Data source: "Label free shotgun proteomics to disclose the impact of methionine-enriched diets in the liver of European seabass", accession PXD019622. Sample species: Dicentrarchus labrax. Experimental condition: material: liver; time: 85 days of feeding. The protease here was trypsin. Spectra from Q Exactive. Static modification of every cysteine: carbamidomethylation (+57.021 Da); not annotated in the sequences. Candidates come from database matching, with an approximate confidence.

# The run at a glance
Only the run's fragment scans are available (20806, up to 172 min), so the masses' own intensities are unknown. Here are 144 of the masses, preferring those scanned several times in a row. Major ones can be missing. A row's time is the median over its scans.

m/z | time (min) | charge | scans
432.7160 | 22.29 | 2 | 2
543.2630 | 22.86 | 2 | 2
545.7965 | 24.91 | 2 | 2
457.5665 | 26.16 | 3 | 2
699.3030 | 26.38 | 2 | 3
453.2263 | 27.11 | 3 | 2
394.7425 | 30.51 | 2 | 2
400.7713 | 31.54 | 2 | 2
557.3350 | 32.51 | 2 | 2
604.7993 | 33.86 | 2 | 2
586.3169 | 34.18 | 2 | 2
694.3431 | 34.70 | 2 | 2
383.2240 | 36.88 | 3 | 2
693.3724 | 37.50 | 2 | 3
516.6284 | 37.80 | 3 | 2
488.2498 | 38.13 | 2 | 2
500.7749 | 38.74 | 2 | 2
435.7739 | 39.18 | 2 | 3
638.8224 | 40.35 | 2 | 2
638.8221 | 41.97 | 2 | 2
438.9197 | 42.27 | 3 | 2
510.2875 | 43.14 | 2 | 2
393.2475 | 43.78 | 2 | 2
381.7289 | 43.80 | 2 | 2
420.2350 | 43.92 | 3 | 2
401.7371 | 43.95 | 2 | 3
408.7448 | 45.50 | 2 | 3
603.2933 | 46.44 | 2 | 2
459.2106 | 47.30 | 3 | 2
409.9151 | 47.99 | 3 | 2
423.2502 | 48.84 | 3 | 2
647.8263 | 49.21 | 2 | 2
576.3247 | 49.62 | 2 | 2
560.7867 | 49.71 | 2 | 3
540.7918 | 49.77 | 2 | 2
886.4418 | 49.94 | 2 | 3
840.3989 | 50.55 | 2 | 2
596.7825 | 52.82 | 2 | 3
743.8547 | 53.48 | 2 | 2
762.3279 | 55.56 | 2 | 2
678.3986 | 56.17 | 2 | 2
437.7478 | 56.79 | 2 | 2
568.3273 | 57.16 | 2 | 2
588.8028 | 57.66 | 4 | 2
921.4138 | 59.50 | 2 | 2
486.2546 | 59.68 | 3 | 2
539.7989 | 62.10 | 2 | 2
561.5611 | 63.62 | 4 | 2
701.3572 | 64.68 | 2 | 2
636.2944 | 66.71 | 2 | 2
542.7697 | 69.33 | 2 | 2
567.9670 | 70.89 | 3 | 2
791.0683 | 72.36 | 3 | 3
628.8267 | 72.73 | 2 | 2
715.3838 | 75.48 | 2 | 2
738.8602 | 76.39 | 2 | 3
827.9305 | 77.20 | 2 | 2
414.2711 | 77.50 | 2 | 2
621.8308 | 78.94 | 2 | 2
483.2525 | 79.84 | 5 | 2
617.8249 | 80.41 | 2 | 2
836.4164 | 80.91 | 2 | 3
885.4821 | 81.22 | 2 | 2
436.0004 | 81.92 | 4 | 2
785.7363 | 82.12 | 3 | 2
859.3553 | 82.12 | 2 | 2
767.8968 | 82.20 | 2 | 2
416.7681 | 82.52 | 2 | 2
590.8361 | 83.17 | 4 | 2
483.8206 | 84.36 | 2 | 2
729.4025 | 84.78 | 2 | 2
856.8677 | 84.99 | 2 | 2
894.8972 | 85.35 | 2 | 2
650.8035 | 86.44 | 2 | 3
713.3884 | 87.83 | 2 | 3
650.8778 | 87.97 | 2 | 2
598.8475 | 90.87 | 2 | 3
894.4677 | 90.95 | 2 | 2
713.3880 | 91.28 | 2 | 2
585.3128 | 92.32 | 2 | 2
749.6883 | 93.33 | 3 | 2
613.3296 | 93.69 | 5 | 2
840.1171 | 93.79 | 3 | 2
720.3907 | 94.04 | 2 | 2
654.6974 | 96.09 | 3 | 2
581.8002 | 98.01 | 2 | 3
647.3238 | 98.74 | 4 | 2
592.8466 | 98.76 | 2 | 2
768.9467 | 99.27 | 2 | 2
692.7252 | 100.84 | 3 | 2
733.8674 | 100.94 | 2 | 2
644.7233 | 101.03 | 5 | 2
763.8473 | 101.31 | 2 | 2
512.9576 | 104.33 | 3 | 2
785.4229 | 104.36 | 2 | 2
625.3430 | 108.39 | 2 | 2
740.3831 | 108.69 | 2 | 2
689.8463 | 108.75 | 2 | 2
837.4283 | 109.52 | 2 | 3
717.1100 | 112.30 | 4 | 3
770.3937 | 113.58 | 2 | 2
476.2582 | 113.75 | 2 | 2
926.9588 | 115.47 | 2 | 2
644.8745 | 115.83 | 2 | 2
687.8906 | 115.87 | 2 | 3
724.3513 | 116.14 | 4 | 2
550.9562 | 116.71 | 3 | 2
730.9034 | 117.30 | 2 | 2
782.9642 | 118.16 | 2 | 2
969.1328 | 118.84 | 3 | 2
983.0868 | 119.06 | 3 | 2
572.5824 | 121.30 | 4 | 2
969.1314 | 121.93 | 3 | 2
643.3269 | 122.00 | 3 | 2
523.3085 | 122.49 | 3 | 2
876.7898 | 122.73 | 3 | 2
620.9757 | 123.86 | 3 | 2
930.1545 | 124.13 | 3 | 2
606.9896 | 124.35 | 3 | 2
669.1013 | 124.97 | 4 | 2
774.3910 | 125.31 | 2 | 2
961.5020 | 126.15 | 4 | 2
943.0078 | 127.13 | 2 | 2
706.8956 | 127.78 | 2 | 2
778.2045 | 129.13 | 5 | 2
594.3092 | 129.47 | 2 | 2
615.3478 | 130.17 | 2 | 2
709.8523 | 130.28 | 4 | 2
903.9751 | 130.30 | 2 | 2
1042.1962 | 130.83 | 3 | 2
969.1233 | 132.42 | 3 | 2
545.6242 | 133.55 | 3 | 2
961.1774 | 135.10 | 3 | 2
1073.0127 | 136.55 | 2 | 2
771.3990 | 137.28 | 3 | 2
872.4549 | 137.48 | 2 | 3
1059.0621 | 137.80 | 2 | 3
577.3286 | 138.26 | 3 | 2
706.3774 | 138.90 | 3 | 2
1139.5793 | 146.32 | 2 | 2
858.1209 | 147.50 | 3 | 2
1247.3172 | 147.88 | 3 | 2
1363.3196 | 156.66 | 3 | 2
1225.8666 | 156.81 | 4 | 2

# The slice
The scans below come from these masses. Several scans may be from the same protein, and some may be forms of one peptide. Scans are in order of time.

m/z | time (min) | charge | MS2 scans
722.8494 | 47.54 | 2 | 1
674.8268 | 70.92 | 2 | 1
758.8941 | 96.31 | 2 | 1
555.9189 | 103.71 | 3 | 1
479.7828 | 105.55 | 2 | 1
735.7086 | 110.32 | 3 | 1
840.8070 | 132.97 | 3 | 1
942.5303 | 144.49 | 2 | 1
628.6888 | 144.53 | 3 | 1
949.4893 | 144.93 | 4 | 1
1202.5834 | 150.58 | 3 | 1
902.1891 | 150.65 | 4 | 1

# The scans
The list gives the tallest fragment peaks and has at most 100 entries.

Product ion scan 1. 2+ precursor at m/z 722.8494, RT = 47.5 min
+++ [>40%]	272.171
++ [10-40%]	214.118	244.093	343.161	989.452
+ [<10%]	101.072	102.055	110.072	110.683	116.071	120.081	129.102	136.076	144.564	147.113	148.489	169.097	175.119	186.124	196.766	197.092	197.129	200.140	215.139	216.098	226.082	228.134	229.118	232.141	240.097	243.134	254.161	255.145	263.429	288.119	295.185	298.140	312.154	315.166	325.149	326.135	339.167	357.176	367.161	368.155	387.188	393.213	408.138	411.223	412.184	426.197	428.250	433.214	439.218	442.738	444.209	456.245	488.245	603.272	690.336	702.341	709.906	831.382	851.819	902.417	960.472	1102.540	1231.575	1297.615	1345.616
Putative IDs:
1) VNEISAEVDTDPR: 99%
Fragment assignments: 175.119: y1 +R, 272.171: y2 +P, 488.245: y4 +TD, 603.272: y5 +D, 702.341: y6 +V, 831.382: y7 +E, 902.417: y8 +A, 989.452: y9 +S, 1102.540: y10 +I, 1231.575: y11 +E, 1345.616: y12 +N, 214.118: b2 +VN, 343.161: b3 +E, 456.245: b4 +I, 254.161: y2-H2O, 255.145: y2-NH3, 197.092: b2-NH3, 325.149: b3-H2O, 326.135: b3-NH3, 439.218: b4-NH3, 186.124: a2, 315.166: a3, 428.250: a4, 215.139: internal EI-CO, 216.098: internal NE-CO, 226.082: internal NE-H2O, 229.118: internal EV, 243.134: internal EI, 244.093: internal NE, 288.119: internal SAE, 339.167: internal NEI-H2O, 357.176: internal NEI, 387.188: internal SAEV, 444.209: internal NEIS, 102.055: imm. E

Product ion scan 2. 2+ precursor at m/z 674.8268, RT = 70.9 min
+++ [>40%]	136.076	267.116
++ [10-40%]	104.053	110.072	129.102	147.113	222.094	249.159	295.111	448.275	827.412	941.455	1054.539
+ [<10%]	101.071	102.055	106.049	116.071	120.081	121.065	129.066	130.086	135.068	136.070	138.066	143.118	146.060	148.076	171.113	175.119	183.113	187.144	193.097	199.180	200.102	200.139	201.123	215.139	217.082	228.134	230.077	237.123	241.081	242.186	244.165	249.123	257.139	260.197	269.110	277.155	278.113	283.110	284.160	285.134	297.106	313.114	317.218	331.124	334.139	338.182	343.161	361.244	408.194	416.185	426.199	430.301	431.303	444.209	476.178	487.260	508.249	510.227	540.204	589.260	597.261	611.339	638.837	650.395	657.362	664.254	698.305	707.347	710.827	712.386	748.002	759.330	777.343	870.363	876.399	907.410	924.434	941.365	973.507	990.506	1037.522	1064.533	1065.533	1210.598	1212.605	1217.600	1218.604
Putative IDs:
1) MYLNDTYSTLK: 99%
Fragment assignments: 147.113: y1 +K, 260.197: y2 +L, 361.244: y3 +T, 448.275: y4 +S, 611.339: y5 +Y, 712.386: y6 +T, 827.412: y7 +D, 941.455: y8 +N, 1054.539: y9 +L, 1217.600: y10 +Y, 295.111: b2 +MY, 408.194: b3 +L, 129.102: y1-H2O, 130.086: y1-NH3, 242.186: y2-H2O, 924.434: y8-NH3, 1037.522: y9-NH3, 267.116: a2, 187.144: internal TL-CO, 200.139: internal LN-CO, 215.139: internal TL, 217.082: internal DT, 228.134: internal LN, 230.077: internal ND, 249.159: internal YL-CO, 277.155: internal YL, 313.114: internal NDT-H2O, 331.124: internal NDT, 343.161: internal LND, 444.209: internal LNDT, 104.053: imm. M, 136.076: imm. Y

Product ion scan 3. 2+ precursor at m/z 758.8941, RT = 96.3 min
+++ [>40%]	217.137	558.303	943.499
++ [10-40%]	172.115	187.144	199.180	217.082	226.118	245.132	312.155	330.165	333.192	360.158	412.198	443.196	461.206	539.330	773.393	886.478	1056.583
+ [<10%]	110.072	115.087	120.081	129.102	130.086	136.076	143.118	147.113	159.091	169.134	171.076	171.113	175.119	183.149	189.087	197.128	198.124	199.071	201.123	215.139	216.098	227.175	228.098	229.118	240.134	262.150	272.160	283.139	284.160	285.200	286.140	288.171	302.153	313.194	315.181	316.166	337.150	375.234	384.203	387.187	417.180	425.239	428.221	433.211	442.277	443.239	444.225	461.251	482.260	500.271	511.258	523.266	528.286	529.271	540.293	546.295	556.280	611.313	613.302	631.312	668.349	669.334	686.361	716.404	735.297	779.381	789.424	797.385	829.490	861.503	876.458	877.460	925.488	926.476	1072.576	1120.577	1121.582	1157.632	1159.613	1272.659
Putative IDs:
1) MLDTIGISQPQWK: 99%
Fragment assignments: 147.113: y1 +K, 333.192: y2 +W, 461.251: y3 +Q, 558.303: y4 +P, 686.361: y5 +Q, 773.393: y6 +S, 886.478: y7 +I, 943.499: y8 +G, 1056.583: y9 +I, 1157.632: y10 +T, 1272.659: y11 +D, 245.132: b2 +ML, 360.158: b3 +D, 461.206: b4 +T, 631.312: b6 +IG, 129.102: y1-H2O, 130.086: y1-NH3, 315.181: y2-H2O, 316.166: y2-NH3, 443.239: y3-H2O, 444.225: y3-NH3, 540.293: y4-H2O, 669.334: y5-NH3, 925.488: y8-H2O, 926.476: y8-NH3, 443.196: b4-H2O, 556.280: b5-H2O, 613.302: b6-H2O, 217.137: a2, 433.211: a4, 143.118: internal IG-CO, 171.113: internal IG, 187.144: internal TI-CO, 189.087: internal DT-CO, 197.128: internal TI-H2O, 198.124: internal QP-CO, 199.071: internal DT-H2O, 201.123: internal IS, 215.139: internal TI, 216.098: internal SQ, 217.082: internal DT, 226.118: internal QP, 229.118: internal LD, 272.160: internal TIG, 312.155: internal LDT-H2O, 330.165: internal LDT, 387.187: internal DTIG, 412.198: internal PQW, 159.091: imm. W
Likely also present: LIPQKPM[Oxidation]VVEPFSSYPPLGR, charge 3, m/z 757.75; its peaks: 175.119: y1, 227.175: b2, 442.277: y4, 539.330: y5, 789.424: y7, 876.458: y8, 1120.577: y10

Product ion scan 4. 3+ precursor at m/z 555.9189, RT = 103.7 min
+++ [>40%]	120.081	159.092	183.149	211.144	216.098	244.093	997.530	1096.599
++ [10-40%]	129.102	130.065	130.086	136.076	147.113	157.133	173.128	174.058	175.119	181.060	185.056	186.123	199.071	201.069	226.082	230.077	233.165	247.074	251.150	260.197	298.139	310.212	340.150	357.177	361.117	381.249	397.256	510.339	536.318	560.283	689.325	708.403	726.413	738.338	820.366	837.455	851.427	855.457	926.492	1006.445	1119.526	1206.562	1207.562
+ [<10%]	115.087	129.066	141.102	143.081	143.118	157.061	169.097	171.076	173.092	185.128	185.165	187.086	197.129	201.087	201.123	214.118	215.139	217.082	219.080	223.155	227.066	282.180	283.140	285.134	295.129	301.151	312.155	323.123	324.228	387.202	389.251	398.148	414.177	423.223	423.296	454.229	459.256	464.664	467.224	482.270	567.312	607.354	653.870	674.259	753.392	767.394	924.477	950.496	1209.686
Putative IDs:
1) MDNVSLWMEHFEK: 99%
Fragment assignments: 147.113: y1 +K, 423.223: y3 +FE, 560.283: y4 +H, 689.325: y5 +E, 820.366: y6 +M, 1006.445: y7 +W, 1119.526: y8 +L, 1206.562: y9 +S, 247.074: b2 +MD, 361.117: b3 +N, 129.102: y1-H2O, 130.086: y1-NH3, 219.080: a2, 120.081: imm. F, 159.092: imm. W, 1207.562: y9+i

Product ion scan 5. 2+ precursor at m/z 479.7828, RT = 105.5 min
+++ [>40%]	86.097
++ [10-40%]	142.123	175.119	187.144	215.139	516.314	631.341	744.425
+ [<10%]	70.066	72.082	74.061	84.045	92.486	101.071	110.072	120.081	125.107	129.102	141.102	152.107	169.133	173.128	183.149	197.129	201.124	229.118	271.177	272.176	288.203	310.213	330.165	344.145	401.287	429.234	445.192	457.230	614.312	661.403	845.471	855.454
Putative IDs:
1) LTLDDIIR: 98%
Fragment assignments: 175.119: y1 +R, 288.203: y2 +I, 401.287: y3 +I, 516.314: y4 +D, 631.341: y5 +D, 744.425: y6 +L, 845.471: y7 +T, 215.139: b2 +LT, 271.177: y2-NH3, 614.312: y5-NH3, 197.129: b2-H2O, 310.213: b3-H2O, 187.144: a2, 201.124: internal LD-CO, 229.118: internal LD, 330.165: internal TLD, 344.145: internal LDD, 445.192: internal TLDD, 457.230: internal LDDI, 74.061: imm. T, 86.097: imm. L/I

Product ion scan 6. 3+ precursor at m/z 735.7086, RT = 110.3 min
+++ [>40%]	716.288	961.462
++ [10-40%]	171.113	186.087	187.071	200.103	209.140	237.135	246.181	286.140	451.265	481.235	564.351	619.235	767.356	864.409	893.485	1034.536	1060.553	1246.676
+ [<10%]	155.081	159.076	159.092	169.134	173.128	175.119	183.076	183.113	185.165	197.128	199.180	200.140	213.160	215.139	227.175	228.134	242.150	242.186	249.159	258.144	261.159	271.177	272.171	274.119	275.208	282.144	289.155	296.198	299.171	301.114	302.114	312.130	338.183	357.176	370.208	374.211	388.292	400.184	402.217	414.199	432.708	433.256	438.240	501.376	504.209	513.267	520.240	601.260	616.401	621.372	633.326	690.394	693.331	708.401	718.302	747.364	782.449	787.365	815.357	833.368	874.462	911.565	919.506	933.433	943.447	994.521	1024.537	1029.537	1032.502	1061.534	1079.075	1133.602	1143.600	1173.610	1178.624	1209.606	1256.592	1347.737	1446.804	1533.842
Putative IDs:
1) GEVAYIDGQVLVPPGYGEDVK: 99%
Fragment assignments: 246.181: y2 +VK, 767.356: y7, 864.409: y8 +P, 432.708: y8(2+), 961.462: y9 +P, 481.235: y9(2+), 1173.610: y11 +LV, 187.071: b2 +GE, 286.140: b3 +V, 357.176: b4 +A, 520.240: b5 +Y, 633.326: b6 +I, 933.433: b9 +DGQ, 1032.502: b10 +V, 943.447: y9-H2O, 787.365: b8-H2O, 159.076: a2, 258.144: a3, 301.114: internal DGQ, 400.184: internal DGQV, 414.199: internal IDGQ, 504.209: internal PGYGE, 601.260: internal PPGYGE, 619.235: internal PGYGED
Likely also present: HVTIIGSGQMGAGIAQVAASTGHSVTLVDTSDDILKK, charge 5, m/z 736.39; its peaks: 237.135: b2, 275.208: y2, 338.183: b3, 388.292: y3, 451.265: b4, 501.376: y4, 564.351: b5, 616.401: y5, 621.372: b6, 708.401: b7, 893.485: b9, 919.506: y8, 1034.536: y9, 1133.602: y10, 1209.606: b13, 1347.737: y12, 1446.804: y13, 1533.842: y14

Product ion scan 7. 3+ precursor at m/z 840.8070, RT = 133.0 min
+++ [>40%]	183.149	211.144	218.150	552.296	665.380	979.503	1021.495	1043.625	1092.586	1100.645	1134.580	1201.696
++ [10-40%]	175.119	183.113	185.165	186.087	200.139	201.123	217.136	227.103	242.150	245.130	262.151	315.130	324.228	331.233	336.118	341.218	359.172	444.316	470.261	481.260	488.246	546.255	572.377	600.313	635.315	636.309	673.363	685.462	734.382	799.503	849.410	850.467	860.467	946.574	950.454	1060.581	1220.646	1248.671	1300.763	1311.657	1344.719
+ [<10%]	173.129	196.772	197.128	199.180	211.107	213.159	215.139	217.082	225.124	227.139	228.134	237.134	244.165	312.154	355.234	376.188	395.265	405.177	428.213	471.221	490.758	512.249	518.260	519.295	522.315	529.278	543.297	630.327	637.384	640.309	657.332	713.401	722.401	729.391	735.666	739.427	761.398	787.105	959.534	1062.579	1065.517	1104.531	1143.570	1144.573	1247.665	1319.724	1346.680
Putative IDs:
1) MIVHAIGQELQVTGPFNLQLIAK: 99%
Fragment assignments: 218.150: y2 +AK, 331.233: y3 +I, 444.316: y4 +L, 572.377: y5 +Q, 685.462: y6 +L, 799.503: y7 +N, 946.574: y8 +F, 1043.625: y9 +P, 522.315: y9(2+), 1100.645: y10 +G, 1201.696: y11 +T, 1300.763: y12 +V, 245.130: b2 +MI, 481.260: b4 +VH, 552.296: b5 +A, 665.380: b6 +I, 722.401: b7 +G, 850.467: b8 +Q, 979.503: b9 +E, 1092.586: b10 +L, 1220.646: b11 +Q, 1319.724: b12 +V, 200.139: y2-H2O, 201.123: y2-NH3, 217.136: a2, 637.384: a6, 185.165: internal IV-CO, 186.087: internal GQ, 213.159: internal IV, 228.134: internal QV, 237.134: internal VH, 242.150: internal LQ, 315.130: internal GQE, 341.218: internal LQV, 355.234: internal LQL, 359.172: internal PFN, 428.213: internal IGQE, 470.261: internal ELQV, 600.313: internal PFNLQ, 713.401: internal PFNLQL

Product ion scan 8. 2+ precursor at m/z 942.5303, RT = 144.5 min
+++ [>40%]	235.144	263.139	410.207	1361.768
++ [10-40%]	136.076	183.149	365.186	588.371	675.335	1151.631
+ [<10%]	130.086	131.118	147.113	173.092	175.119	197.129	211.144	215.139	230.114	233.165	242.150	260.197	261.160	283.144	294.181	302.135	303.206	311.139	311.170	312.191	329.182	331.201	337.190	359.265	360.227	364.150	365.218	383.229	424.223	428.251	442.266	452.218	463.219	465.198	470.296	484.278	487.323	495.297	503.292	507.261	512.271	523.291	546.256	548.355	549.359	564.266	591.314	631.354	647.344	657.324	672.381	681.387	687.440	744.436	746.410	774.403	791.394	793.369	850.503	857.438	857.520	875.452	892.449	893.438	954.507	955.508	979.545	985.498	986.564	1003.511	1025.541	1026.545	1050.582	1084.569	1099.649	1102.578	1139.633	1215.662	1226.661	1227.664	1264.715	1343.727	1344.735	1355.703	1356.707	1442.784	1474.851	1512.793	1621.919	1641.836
Putative IDs:
1) VYFLPITAEYVTQVIK: 99%
Fragment assignments: 147.113: y1 +K, 260.197: y2 +I, 359.265: y3 +V, 487.323: y4 +Q, 588.371: y5 +T, 687.440: y6 +V, 850.503: y7 +Y, 979.545: y8 +E, 1050.582: y9 +A, 1151.631: y10 +T, 1264.715: y11 +I, 1361.768: y12 +P, 681.387: y12(2+), 1474.851: y13 +L, 1621.919: y14 +F, 263.139: b2 +VY, 410.207: b3 +F, 523.291: b4 +L, 130.086: y1-NH3, 470.296: y4-NH3, 1344.735: y12-NH3, 672.381: y12-H2O(2+), 235.144: a2, 495.297: a4, 173.092: internal TA, 183.149: internal LP-CO, 197.129: internal IT-H2O, 211.144: internal LP, 215.139: internal IT, 230.114: internal TQ, 233.165: internal FL-CO, 261.160: internal FL, 283.144: internal YF-CO, 294.181: internal PIT-H2O, 302.135: internal TAE, 311.139: internal YF, 311.170: internal VTQ-H2O, 312.191: internal PIT, 329.182: internal VTQ, 364.150: internal AEY, 383.229: internal PITA, 424.223: internal YFL, 428.251: internal VTQV, 442.266: internal TQVI, 463.219: internal AEYV, 465.198: internal TAEY, 512.271: internal PITAE, 675.335: internal PITAEY, 136.076: imm. Y

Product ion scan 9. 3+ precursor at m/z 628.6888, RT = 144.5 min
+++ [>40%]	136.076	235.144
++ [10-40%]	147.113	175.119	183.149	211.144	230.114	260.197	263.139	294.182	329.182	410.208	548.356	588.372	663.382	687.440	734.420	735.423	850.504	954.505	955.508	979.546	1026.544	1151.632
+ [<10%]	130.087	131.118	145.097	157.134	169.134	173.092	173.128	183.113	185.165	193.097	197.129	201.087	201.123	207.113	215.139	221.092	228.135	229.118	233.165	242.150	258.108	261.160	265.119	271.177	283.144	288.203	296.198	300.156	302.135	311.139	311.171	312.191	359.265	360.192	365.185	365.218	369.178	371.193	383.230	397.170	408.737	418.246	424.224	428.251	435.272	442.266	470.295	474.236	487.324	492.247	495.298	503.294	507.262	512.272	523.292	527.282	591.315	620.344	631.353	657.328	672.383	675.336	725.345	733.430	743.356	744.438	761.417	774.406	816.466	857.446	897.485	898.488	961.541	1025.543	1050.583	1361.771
The same neutral mass as scan 8, in a different charge state and at about the same time. Shared peaks include that scan's y4, y5, y6, y7, y8, y9, y10 and y12.
Putative IDs:
1) VYFLPITAEYVTQVIK: 99%
Fragment assignments: 147.113: y1 +K, 260.197: y2 +I, 359.265: y3 +V, 487.324: y4 +Q, 588.372: y5 +T, 687.440: y6 +V, 850.504: y7 +Y, 979.546: y8 +E, 1050.583: y9 +A, 1151.632: y10 +T, 1361.771: y12 +PI, 263.139: b2 +VY, 410.208: b3 +F, 523.292: b4 +L, 620.344: b5 +P, 733.430: b6 +I, 130.087: y1-NH3, 470.295: y4-NH3, 961.541: y8-H2O, 672.383: y12-H2O(2+), 816.466: b7-H2O, 235.144: a2, 495.298: a4, 145.097: internal TA-CO, 173.092: internal TA, 173.128: internal VT-CO, 183.113: internal VT-H2O, 183.149: internal LP-CO, 197.129: internal IT-H2O, 201.087: internal AE, 201.123: internal VT, 211.144: internal LP, 215.139: internal IT, 228.135: internal QV, 230.114: internal TQ, 233.165: internal FL-CO, 261.160: internal FL, 283.144: internal YF-CO, 294.182: internal PIT-H2O, 302.135: internal TAE, 311.139: internal YF, 311.171: internal VTQ-H2O, 312.191: internal PIT, 329.182: internal VTQ, 383.230: internal PITA, 424.224: internal YFL, 428.251: internal VTQV, 442.266: internal TQVI, 492.247: internal YVTQ, 512.272: internal PITAE, 675.336: internal PITAEY, 136.076: imm. Y

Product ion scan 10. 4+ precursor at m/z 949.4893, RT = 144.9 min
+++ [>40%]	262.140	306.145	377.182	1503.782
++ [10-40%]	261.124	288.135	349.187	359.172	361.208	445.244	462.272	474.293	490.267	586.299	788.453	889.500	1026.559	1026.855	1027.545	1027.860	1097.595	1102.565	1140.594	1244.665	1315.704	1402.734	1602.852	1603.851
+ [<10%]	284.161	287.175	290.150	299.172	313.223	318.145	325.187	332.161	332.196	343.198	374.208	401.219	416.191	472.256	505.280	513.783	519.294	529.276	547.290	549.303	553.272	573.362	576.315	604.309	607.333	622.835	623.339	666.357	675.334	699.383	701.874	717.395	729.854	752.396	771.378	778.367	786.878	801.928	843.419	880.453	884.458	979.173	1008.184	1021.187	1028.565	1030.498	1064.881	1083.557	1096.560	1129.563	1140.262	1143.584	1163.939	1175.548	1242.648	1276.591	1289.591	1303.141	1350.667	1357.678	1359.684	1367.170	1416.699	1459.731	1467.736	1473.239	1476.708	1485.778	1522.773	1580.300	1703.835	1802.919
Putative IDs:
1) SAFALGGLGSGFANNREELTSLVTSAFAHTSQVLVDK: 99%
Fragment assignments: 262.140: y2 +DK, 361.208: y3 +V, 474.293: y4 +L, 573.362: y5 +V, 788.453: y7 +SQ, 889.500: y8 +T, 1026.559: y9 +H, 513.783: y9(2+), 1097.595: y10 +A, 549.303: y10(2+), 1244.665: y11 +F, 622.835: y11(2+), 1315.704: y12 +A, 1402.734: y13 +S, 701.874: y13(2+), 1503.782: y14 +T, 752.396: y14(2+), 1602.852: y15 +V, 801.928: y15(2+), 1026.855: y29(3+), 1083.557: y31(3+) +GL, 1102.565: y32(3+) +G, 1140.262: y33(3+) +L, 1163.939: y34(3+) +A, 306.145: b3 +SAF, 377.182: b4 +A, 490.267: b5 +L, 547.290: b6 +G, 604.309: b7 +G, 717.395: b8 +L, 343.198: y3-H2O, 1485.778: y14-H2O, 288.135: b3-H2O, 359.172: b4-H2O, 472.256: b5-H2O, 529.276: b6-H2O, 586.299: b7-H2O, 699.383: b8-H2O, 349.187: a4, 462.272: a5, 519.294: a6, 576.315: a7, 290.150: internal AFA, 299.172: internal ALGG, 332.196: internal FAL, 623.339: y11(2+)+i, 1140.594: y33(3+)+i, 1603.851: y15+i

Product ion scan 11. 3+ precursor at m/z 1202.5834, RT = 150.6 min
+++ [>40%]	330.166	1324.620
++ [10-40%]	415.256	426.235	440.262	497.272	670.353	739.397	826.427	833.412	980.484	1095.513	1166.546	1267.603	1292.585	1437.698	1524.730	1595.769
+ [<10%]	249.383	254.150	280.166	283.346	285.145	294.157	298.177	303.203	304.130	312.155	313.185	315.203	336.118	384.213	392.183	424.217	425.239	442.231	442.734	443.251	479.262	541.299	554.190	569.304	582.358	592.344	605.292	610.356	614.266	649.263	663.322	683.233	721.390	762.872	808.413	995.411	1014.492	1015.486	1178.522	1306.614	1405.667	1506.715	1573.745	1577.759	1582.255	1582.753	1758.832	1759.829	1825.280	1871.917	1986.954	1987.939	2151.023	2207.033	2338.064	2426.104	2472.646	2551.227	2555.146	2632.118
Putative IDs:
1) SELLPTVQALESMGYDLYASLGTADFYTEHGVK: 99%
Fragment assignments: 303.203: y3 +GVK, 440.262: y4 +H, 569.304: y5 +E, 670.353: y6 +T, 833.412: y7 +Y, 980.484: y8 +F, 1095.513: y9 +D, 1166.546: y10 +A, 1267.603: y11 +T, 1324.620: y12 +G, 1437.698: y13 +L, 1524.730: y14 +S, 762.872: y14(2+), 1595.769: y15 +A, 1758.832: y16 +Y, 1871.917: y17 +L, 1986.954: y18 +D, 2207.033: y20 +GY, 2338.064: y21 +M, 1582.255: y29(2+), 330.166: b3 +SEL, 443.251: b4 +L, 1306.614: y12-H2O, 1506.715: y14-H2O, 1577.759: y15-H2O, 1573.745: y29-NH3(2+), 312.155: b3-H2O, 425.239: b4-H2O, 2151.023: b20-H2O, 415.256: a4, 280.166: internal PTV-H2O, 294.157: internal HGV, 298.177: internal PTV, 313.185: internal QAL, 336.118: internal GYD, 392.183: internal YDL, 426.235: internal PTVQ, 442.231: internal QALE, 497.272: internal PTVQA, 610.356: internal PTVQAL, 1582.753: y29(2+)+i, 1759.829: y16+i

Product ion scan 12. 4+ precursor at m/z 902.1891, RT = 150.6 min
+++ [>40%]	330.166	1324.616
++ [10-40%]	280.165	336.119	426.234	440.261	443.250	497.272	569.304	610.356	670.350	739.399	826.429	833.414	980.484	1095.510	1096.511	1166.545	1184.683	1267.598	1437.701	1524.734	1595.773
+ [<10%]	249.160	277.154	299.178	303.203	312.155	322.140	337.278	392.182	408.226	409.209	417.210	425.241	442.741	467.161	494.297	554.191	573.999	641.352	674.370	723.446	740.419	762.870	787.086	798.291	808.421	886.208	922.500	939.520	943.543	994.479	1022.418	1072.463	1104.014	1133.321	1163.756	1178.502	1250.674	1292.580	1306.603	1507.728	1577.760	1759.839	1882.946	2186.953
Same neutral mass as scan 11, at another charge and at about the same time. The peaks in common include that scan's y9, y10, y11, y12, y13, y14, y14(2+) and y15.
Putative IDs:
1) SELLPTVQALESMGYDLYASLGTADFYTEHGVK: 99%
Fragment assignments: 303.203: y3 +GVK, 440.261: y4 +H, 569.304: y5 +E, 670.350: y6 +T, 833.414: y7 +Y, 417.210: y7(2+), 980.484: y8 +F, 1095.510: y9 +D, 1166.545: y10 +A, 1267.598: y11 +T, 1324.616: y12 +G, 1437.701: y13 +L, 1524.734: y14 +S, 762.870: y14(2+), 1595.773: y15 +A, 1104.014: y20(2+), 1759.839: y32(2+), 330.166: b3 +SEL, 443.250: b4 +L, 641.352: b6 +PT, 740.419: b7 +V, 939.520: b9 +QA, 1306.603: y12-H2O, 1577.760: y15-H2O, 312.155: b3-H2O, 425.241: b4-H2O, 1250.674: b12-H2O, 249.160: internal LY-CO, 277.154: internal LY, 322.140: internal YAS, 336.119: internal GYD, 392.182: internal YDL, 426.234: internal PTVQ, 467.161: internal MGYD, 497.272: internal PTVQA, 610.356: internal PTVQAL, 1096.511: y9+i

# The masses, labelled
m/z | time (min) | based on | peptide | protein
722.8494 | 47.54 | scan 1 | VNEISAEVDTDPR | cad
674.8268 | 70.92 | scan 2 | MYLNDTYSTLK | cad
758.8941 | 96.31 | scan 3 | MLDTIGISQPQWK | cad
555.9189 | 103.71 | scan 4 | MDNVSLWMEHFEK | cad
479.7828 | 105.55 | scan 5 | LTLDDIIR | cad
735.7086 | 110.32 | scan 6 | GEVAYIDGQVLVPPGYGEDVK | cad
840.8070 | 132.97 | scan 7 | MIVHAIGQELQVTGPFNLQLIAK | cad
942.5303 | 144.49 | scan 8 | VYFLPITAEYVTQVIK | cad
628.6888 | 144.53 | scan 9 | VYFLPITAEYVTQVIK | cad
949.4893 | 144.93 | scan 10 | SAFALGGLGSGFANNREELTSLVTSAFAHTSQVLVDK | cad
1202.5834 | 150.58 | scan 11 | SELLPTVQALESMGYDLYASLGTADFYTEHGVK | cad
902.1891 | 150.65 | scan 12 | SELLPTVQALESMGYDLYASLGTADFYTEHGVK | cad

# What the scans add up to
- Scans 1, 2, 3, 4, 5, 6, 7, 8, 9, 10, 11 and 12: 10 peptides of Multifunctional protein CAD (cad, A0A8C4HKD8). These scans cover residues 457-472, 563-599, 1064-1076, 1194-1216, 1336-1368, 1569-1592, 1735-1742, 1802-1822 and 2204-2216 of its 2240 residues.